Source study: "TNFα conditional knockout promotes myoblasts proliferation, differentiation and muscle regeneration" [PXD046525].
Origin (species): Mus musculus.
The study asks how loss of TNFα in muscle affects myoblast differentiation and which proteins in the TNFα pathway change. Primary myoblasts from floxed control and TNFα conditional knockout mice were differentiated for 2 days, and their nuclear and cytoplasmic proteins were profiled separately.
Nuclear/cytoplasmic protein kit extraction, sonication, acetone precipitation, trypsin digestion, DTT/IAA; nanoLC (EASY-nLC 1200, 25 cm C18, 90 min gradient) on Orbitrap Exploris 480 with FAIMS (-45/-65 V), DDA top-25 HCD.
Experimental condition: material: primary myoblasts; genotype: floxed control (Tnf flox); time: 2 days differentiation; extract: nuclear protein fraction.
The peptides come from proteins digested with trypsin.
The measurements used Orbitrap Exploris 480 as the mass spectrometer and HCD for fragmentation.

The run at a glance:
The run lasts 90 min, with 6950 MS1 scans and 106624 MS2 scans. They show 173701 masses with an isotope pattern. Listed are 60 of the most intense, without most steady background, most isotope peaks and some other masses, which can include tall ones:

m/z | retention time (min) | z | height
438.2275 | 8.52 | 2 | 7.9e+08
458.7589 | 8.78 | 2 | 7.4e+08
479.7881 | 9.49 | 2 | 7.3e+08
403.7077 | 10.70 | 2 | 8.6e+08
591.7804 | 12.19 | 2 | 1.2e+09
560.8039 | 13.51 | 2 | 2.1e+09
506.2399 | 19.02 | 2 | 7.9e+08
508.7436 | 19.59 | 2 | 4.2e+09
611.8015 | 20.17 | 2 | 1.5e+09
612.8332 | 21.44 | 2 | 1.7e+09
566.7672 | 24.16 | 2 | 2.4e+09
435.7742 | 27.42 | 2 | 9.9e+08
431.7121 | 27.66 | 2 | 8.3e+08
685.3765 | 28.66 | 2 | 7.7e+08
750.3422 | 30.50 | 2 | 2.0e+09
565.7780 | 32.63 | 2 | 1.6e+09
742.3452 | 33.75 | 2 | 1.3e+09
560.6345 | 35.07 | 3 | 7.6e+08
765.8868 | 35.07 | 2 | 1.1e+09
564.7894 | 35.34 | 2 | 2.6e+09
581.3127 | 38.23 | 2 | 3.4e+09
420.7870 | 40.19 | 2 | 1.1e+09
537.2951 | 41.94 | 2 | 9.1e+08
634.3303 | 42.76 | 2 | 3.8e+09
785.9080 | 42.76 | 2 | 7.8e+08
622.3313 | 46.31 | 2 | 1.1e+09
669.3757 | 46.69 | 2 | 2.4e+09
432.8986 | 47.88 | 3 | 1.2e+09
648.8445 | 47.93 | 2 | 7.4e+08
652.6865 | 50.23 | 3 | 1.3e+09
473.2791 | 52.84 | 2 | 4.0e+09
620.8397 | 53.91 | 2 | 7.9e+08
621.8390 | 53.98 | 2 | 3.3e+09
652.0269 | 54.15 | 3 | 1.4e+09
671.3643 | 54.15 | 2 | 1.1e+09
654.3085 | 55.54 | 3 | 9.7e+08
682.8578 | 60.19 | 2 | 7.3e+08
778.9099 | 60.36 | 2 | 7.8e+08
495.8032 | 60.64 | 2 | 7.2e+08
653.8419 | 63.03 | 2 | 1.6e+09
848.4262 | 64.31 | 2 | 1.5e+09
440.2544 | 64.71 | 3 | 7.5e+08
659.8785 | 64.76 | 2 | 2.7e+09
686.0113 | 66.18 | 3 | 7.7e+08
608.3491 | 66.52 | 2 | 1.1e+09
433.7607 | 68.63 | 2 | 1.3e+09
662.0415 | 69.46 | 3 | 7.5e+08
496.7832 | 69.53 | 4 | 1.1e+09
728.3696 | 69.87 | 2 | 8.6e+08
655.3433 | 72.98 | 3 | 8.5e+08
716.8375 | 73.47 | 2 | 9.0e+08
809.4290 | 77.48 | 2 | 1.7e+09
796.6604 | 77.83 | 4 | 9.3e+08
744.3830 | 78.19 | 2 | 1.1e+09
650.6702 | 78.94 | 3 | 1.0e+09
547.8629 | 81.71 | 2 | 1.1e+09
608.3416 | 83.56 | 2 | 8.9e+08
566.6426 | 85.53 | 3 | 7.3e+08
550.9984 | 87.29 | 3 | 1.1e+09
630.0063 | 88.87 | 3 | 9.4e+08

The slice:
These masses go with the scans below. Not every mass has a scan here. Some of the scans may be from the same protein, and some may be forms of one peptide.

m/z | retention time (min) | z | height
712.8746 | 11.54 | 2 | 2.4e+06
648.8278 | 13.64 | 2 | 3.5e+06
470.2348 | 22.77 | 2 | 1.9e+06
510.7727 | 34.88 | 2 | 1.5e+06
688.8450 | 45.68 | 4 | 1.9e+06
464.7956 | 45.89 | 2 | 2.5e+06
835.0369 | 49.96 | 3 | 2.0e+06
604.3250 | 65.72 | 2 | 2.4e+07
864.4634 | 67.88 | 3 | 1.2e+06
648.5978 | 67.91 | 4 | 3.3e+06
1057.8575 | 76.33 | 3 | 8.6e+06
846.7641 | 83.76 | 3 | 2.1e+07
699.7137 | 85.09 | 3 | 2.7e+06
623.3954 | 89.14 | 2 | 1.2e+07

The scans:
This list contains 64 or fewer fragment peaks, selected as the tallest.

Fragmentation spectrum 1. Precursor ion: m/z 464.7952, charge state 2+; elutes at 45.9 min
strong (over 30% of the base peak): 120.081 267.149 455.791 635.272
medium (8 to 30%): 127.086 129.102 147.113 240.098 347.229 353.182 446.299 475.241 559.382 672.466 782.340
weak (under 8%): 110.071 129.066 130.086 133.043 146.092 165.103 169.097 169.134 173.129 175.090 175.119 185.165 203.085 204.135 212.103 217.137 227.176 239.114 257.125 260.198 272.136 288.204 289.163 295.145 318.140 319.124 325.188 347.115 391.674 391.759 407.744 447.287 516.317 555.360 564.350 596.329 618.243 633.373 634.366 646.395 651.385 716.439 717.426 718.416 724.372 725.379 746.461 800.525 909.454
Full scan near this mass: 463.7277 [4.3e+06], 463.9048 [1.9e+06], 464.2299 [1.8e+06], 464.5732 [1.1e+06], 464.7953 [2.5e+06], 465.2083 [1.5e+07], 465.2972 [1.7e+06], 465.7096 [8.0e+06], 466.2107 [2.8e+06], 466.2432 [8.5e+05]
Candidate: QQLLVSLK
Probability correct: 99%
Fragment annotation:
ion	m/z
y1	147.113
y2	260.198
y3	347.229
y4	446.299
y5	559.382
y6	672.466
y7	800.525
b2	257.125
y1-H2O	129.102
y1-NH3	130.086
y7-H2O++	391.759
b2-H2O	239.114
b2-NH3	240.098
b3-NH3	353.182
b5-H2O	564.350
b6-H2O	651.385
parent-H2O++	455.791

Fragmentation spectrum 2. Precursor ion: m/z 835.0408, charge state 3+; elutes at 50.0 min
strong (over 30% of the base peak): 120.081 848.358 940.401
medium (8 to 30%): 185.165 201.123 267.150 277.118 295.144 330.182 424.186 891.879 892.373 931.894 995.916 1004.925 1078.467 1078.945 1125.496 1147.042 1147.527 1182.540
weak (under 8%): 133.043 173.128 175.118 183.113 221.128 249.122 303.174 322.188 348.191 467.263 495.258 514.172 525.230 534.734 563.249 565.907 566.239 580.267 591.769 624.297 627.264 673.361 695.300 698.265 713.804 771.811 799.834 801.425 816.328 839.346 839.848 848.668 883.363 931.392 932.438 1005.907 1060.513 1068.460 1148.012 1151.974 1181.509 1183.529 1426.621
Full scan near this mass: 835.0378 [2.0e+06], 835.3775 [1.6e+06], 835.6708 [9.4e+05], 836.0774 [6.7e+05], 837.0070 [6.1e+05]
Candidate: VTFFEPSPGDEN(deam)GTSNKDEEFR
Probability correct: 95%
Fragment annotation:
ion	m/z
y1	175.118
y2	322.188
y4	580.267
y5	695.300
y9	1125.496
y10	1182.540
y10++	591.769
y12	1426.621
y12++	713.804
y14++	799.834
y15++	848.358
y16++	891.879
y17++	940.401
y18++	1004.925
y19++	1078.467
y20++	1151.974
b2	201.123
b3	348.191
b4	495.258
b5	624.297
y4-NH3	563.249
y15-H2O++	839.346
y15-NH3++	839.848
y16-NH3++	883.363
y17-H2O++	931.392
y17-NH3++	931.894
y18-H2O++	995.916
b2-H2O	183.113
b3-H2O	330.182
a2	173.128
a4	467.263
internal TF-CO	221.128
internal TF	249.122
internal FF-CO	267.150
internal FE	277.118
internal FF	295.144
internal FFE	424.186
immonium F	120.081

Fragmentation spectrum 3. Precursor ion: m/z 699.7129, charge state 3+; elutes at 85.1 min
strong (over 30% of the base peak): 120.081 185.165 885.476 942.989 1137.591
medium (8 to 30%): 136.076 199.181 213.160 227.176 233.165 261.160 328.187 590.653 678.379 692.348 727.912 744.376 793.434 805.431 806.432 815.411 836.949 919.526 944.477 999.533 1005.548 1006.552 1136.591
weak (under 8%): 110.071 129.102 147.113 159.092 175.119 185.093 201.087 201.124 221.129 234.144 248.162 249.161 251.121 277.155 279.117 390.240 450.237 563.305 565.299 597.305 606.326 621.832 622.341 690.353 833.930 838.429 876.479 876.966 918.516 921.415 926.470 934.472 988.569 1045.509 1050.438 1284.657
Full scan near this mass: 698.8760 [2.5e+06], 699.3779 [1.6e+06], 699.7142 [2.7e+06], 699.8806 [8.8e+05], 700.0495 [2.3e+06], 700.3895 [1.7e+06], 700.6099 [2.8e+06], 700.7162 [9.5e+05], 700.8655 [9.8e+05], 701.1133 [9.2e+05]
Candidate: VLDPSMVILEVAC(cam)EPIRR
Probability correct: 99%
Fragment annotation:
ion	m/z
y1	175.119
y9++	565.299
y10++	621.832
y11++	678.379
y12++	727.912
y13++	793.434
y14++	836.949
y15++	885.476
y15+++	590.653
y16++	942.989
y17++	999.533
b2	213.160
b3	328.187
y15-H2O++	876.479
y15-NH3++	876.966
y16-NH3++	934.472
a2	185.165
internal PS	185.093
internal IL-CO	199.181
internal IL	227.176
Looks chimeric with: LFMSLLEDTLSK, charge 2, m/z 698.88; its peaks: y1 147.113, y2 234.144, b2 261.160, y5 563.305, y6 692.348, y7 805.431, y8 918.516, y9 1005.548, y10 1136.591

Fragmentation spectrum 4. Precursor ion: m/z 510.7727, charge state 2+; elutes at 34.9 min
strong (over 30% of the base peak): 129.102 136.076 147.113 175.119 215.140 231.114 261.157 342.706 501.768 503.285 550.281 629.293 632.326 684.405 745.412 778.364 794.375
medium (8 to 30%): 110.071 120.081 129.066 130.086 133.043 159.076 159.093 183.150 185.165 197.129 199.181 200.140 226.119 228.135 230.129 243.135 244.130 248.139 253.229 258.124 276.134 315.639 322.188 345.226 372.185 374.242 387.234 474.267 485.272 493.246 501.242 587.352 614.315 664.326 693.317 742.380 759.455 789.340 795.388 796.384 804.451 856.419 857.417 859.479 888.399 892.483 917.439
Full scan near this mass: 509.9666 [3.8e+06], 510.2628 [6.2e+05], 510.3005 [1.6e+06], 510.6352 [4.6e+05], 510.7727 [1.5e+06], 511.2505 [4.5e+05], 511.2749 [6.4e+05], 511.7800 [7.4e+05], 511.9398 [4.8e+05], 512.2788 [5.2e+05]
Candidate: QFLEEINK
Probability correct: 99%
Fragment annotation:
ion	m/z
y1	147.113
y2	261.157
y3	374.242
y4	503.285
y5	632.326
y6	745.412
y7	892.483
b2	276.134
y1-H2O	129.102
y1-NH3	130.086
y2-NH3	244.130
y4-H2O	485.272
y5-H2O	614.315
b2-H2O	258.124
b4-NH3	501.242
b5-H2O	629.293
b6-H2O	742.380
b7-H2O	856.419
b7-NH3	857.417
a2	248.139
parent-H2O++	501.768
internal IN-CO	200.140
internal LE-CO	215.140
internal IN	228.135
internal LE	243.135
immonium F	120.081

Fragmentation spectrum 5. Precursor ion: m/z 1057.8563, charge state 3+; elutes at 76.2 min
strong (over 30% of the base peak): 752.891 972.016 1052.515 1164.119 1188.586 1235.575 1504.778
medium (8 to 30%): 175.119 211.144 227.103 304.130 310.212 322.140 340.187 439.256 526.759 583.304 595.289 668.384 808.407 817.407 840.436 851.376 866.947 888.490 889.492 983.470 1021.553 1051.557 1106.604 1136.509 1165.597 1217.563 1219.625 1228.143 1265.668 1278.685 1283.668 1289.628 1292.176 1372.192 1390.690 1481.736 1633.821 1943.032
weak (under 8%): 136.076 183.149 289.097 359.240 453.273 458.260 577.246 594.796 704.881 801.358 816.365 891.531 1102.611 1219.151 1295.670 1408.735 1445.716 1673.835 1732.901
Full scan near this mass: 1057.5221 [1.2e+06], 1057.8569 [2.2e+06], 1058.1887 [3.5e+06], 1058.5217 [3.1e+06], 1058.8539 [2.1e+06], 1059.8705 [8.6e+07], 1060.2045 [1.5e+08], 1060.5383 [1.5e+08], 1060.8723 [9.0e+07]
Candidate: KLESPPPSTNPFLEDETTPEMEELALEK
Probability correct: 90%
Fragment annotation:
ion	m/z
y10	1188.586
y10++	594.796
y11	1289.628
y12	1390.690
b4	458.260
b10	1051.557
b12	1295.670
b13	1408.735
b13++	704.881
b22++	1235.575
b18-H2O++	983.470

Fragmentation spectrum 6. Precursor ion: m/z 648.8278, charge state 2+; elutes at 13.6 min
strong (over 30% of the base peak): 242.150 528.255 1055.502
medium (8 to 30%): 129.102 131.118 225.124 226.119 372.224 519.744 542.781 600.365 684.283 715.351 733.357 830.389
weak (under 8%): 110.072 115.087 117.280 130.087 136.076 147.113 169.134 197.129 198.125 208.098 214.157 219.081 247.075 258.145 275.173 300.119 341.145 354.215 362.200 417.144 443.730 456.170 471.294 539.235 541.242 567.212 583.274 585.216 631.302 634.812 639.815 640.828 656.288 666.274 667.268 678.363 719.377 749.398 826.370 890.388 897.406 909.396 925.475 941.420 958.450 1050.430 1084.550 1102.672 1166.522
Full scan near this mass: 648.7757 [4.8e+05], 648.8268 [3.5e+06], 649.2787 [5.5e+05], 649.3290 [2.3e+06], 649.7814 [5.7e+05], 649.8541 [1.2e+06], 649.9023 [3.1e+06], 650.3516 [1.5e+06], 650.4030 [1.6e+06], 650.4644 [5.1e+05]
Candidate: LQPQDDEVPQK
Probability correct: 99%
Fragment annotation:
ion	m/z
y1	147.113
y2	275.173
y3	372.224
y4	471.294
y7	830.389
y8	958.450
y9	1055.502
y9++	528.255
b2	242.150
y1-H2O	129.102
y1-NH3	130.087
y2-NH3	258.145
y3-H2O	354.215
y8-NH3	941.420
y9-NH3++	519.744
y10-H2O++	583.274
b2-NH3	225.124
a2	214.157
parent-H2O++	639.815
internal VP-CO	169.134
internal VP	197.129
internal QP-CO	198.125
internal QP	226.119
internal PQD	341.145
internal PQDD	456.170
internal PQDDE	585.216
internal PQDDEV	684.283

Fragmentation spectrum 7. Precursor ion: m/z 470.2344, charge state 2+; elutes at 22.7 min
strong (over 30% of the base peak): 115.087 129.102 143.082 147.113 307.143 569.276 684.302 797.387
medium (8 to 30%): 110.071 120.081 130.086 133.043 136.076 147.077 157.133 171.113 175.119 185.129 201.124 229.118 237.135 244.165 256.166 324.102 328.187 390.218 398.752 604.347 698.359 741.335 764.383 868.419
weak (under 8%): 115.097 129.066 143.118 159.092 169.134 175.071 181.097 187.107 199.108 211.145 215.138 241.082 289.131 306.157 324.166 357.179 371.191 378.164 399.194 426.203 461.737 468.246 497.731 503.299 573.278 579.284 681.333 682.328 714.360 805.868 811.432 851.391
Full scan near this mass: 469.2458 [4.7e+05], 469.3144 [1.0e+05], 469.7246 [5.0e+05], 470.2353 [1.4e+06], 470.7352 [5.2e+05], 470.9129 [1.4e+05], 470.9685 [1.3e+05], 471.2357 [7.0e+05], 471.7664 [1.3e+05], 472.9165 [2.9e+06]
Candidate: AALDVYC(cam)K
Probability correct: 99%
Fragment annotation:
ion	m/z
y1	147.113
y2	307.143
y4	569.276
y5	684.302
y6	797.387
y6++	399.194
y7	868.419
b2	143.082
b3	256.166
b4	371.191
y1-H2O	129.102
y1-NH3	130.086
y2-H2O	289.131
y7-NH3	851.391
y7-NH3++	426.203
a2	115.087
internal AL-CO	157.133
internal AL	185.129
internal LD-CO	201.124
internal LD	229.118
internal YC(cam)	324.102
internal LDV	328.187
internal DVY	378.164
immonium C(cam)	133.043
immonium Y	136.076

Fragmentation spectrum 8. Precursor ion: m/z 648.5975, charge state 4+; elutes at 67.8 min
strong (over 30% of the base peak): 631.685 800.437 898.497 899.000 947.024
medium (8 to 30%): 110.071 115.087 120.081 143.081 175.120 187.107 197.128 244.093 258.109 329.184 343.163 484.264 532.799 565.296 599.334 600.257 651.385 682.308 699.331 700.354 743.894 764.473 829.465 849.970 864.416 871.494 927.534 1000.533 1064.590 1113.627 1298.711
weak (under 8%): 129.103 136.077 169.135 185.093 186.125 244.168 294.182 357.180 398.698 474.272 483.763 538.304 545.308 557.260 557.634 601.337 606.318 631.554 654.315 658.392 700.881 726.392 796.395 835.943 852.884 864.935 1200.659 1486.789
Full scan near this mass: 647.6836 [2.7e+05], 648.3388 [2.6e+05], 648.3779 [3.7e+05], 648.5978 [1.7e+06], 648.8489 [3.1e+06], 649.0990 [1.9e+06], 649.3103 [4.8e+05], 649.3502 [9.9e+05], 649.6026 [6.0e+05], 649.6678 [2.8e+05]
Candidate: AADVENVPPVISTPHHYLISIYR
Probability correct: 99%
Fragment annotation:
ion	m/z
y1	175.120
y4	538.304
y5	651.385
y6	764.473
y7	927.534
y8	1064.590
y8++	532.799
y10	1298.711
y12	1486.789
y12++	743.894
y13++	800.437
y14++	849.970
y15++	898.497
y15+++	599.334
y16++	947.024
y16+++	631.685
b2	143.081
b3	258.109
b4	357.180
b6	600.257
b7	699.331
b7-NH3	682.308
a2	115.087
a4	329.184
internal VP-CO	169.135
internal VP	197.128
internal EN	244.093
internal VPP	294.182
internal VEN	343.163
immonium H	110.071
immonium Y	136.077
y15++ 13C	899.000

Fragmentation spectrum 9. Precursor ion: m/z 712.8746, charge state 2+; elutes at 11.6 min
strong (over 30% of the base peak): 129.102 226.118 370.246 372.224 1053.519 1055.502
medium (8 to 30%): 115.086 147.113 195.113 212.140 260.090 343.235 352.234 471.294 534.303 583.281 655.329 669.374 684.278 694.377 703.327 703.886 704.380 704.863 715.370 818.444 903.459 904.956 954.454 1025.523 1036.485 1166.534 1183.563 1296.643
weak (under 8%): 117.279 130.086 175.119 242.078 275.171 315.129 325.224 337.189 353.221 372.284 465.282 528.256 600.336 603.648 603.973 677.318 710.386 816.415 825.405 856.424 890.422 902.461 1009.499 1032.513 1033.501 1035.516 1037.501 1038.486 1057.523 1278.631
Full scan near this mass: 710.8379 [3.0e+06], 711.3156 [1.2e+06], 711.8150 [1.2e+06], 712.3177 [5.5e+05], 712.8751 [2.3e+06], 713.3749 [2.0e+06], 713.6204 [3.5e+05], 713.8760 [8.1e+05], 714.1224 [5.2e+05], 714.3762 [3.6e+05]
Compared with scan 6, the neutral mass is about 128.09 Da heavier. Recurring here: scan 6's y1, y2, y3, y4, y9 and y9++. Moved by the same mass: that scan's b2 to 370.246 (b3 here).
Candidate: KLQPQDDEVPQK
Probability correct: 99%
Fragment annotation:
ion	m/z
y1	147.113
y2	275.171
y3	372.224
y4	471.294
y5	600.336
y6	715.370
y9	1055.502
y9++	528.256
y10	1183.563
y11	1296.643
b3	370.246
b6	710.386
b7	825.405
b8	954.454
b9	1053.519
b11	1278.631
y1-H2O	129.102
y1-NH3	130.086
y9-H2O	1037.501
y9-NH3	1038.486
y10-NH3	1166.534
y10-H2O++	583.281
b3-H2O	352.234
b3-NH3	353.221
b9-H2O	1035.516
b9-NH3	1036.485
a9	1025.523
internal QP	226.118

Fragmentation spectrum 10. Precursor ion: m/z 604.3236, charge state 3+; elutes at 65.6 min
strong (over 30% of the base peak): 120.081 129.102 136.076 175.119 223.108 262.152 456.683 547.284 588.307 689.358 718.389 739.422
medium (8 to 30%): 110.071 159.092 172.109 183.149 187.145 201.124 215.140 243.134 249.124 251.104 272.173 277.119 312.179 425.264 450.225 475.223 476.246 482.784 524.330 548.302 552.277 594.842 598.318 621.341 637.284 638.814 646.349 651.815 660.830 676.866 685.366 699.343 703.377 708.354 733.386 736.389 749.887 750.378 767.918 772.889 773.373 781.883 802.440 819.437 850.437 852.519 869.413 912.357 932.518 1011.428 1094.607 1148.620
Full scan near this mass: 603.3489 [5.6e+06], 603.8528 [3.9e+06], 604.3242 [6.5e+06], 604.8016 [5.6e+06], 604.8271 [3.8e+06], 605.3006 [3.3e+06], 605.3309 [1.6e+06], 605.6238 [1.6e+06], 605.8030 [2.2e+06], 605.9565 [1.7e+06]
Candidate: QALEQFNQLSQVLHR
Probability correct: 99%
Fragment annotation:
ion	m/z
y1	175.119
y2	312.179
y3	425.264
y4	524.330
y6	739.422
y7	852.519
y9	1094.607
y10++	621.341
y11++	685.366
y12++	749.887
y11-NH3++	676.866
b5-H2O	552.277
b6-H2O	699.343
a2	172.109
parent-H2O+++	598.318
immonium H	110.071
immonium F	120.081

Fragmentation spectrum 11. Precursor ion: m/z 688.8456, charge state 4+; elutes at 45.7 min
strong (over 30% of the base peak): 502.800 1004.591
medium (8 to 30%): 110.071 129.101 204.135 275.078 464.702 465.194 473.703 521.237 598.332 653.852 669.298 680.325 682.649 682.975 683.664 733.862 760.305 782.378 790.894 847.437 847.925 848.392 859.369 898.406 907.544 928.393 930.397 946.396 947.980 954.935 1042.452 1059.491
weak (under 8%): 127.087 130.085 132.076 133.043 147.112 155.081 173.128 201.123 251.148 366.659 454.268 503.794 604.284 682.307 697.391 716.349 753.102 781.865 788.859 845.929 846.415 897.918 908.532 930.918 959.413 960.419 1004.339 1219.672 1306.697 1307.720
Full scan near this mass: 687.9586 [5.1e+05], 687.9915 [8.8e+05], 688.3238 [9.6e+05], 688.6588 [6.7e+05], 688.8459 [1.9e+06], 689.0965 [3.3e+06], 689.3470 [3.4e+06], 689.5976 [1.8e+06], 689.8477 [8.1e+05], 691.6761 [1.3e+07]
Candidate: NNKNEC(cam)VSLINC(cam)SSQPPLVSHGIGK
Probability correct: 99%
Fragment annotation:
ion	m/z
y1	147.112
y2	204.135
y6	598.332
y7	697.391
y9	907.544
y9++	454.268
y10	1004.591
y10++	502.800
y12	1219.672
y13	1306.697
y13++	653.852
y14++	733.862
y15++	790.894
y16++	847.437
b6	760.305
b7	859.369
b8	946.396
b8++	473.703
b9	1059.491
y1-H2O	129.101
y1-NH3	130.085
y15-NH3++	782.378
b8-H2O	928.393
b8-H2O++	464.702
b8-NH3++	465.194
b9-NH3	1042.452
b9-H2O++	521.237
internal SL-CO	173.128
internal SL	201.123
internal NC(cam)	275.078
immonium H	110.071
immonium C(cam)	133.043

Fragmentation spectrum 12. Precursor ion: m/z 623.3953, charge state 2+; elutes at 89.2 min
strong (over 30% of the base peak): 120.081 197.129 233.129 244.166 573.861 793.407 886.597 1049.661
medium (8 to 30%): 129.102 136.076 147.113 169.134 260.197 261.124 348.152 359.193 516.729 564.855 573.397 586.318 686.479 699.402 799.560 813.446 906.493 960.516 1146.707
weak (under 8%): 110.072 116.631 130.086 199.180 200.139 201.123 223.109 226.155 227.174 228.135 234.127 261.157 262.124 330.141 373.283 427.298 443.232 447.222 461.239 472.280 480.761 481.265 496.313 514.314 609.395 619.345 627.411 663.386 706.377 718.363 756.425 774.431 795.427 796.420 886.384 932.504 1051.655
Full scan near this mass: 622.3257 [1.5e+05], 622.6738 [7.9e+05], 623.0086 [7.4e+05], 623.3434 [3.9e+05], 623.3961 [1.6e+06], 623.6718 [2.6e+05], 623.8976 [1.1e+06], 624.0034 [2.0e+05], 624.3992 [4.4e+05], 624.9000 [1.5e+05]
Candidate: VPYSIISLLLK
Probability correct: 99%
Fragment annotation:
ion	m/z
y1	147.113
y2	260.197
y3	373.283
y5	573.397
y6	686.479
y7	799.560
y8	886.597
y9	1049.661
y10	1146.707
y10++	573.861
b2	197.129
b4	447.222
y1-H2O	129.102
y1-NH3	130.086
y10-H2O++	564.855
a2	169.134
internal II-CO	199.180
internal SI	201.123
internal II	227.174
internal PY-CO	233.129
internal PY	261.124
internal PYSI	461.239
immonium Y	136.076

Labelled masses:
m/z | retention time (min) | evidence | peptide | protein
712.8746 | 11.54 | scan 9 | KLQPQDDEVPQK | Rnmt
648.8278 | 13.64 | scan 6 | LQPQDDEVPQK | Rnmt
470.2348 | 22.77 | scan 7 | AALDVYC(cam)K | Anapc2
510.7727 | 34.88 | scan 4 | QFLEEINK | Ptpn9
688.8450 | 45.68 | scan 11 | NNKNEC(cam)VSLINC(cam)SSQPPLVSHGIGK | Stau1
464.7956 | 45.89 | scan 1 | QQLLVSLK | Anapc2
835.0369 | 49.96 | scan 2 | VTFFEPSPGDEN(deam)GTSNKDEEFR | Stau1
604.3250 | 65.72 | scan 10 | QALEQFNQLSQVLHR | Anapc2
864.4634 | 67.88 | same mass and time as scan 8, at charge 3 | AADVENVPPVISTPHHYLISIYR | Ap3m1
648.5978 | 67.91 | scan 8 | AADVENVPPVISTPHHYLISIYR | Ap3m1
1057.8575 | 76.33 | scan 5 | KLESPPPSTNPFLEDETTPEMEELALEK | Vps53
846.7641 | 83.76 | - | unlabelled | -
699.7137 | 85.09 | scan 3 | VLDPSMVILEVAC(cam)EPIRR | Anapc2
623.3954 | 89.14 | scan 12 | VPYSIISLLLK | Ptpn9

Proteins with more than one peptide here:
- Scans 1, 3, 7 and 10: 4 peptides of Anaphase-promoting complex subunit 2 (Anapc2, Q8BZQ7). These scans cover residues 250-264, 387-394, 424-441 and 632-639 of its 837 residues.
- Scans 2 and 11: 2 peptides of Double-stranded RNA-binding protein Staufen homolog 1 (Stau1, Q9Z108). These scans cover residues 293-314 and 422-446 of its 487 residues.
- Scans 4 and 12: 2 peptides of Tyrosine-protein phosphatase non-receptor type 9 (Ptpn9, O35239). These scans cover residues 25-32 and 197-207 of its 593 residues.
- Scans 6 and 9: 2 peptides of mRNA cap guanine-N(7) methyltransferase (Rnmt, Q9D0L8). These scans cover residues 115-126 of its 465 residues.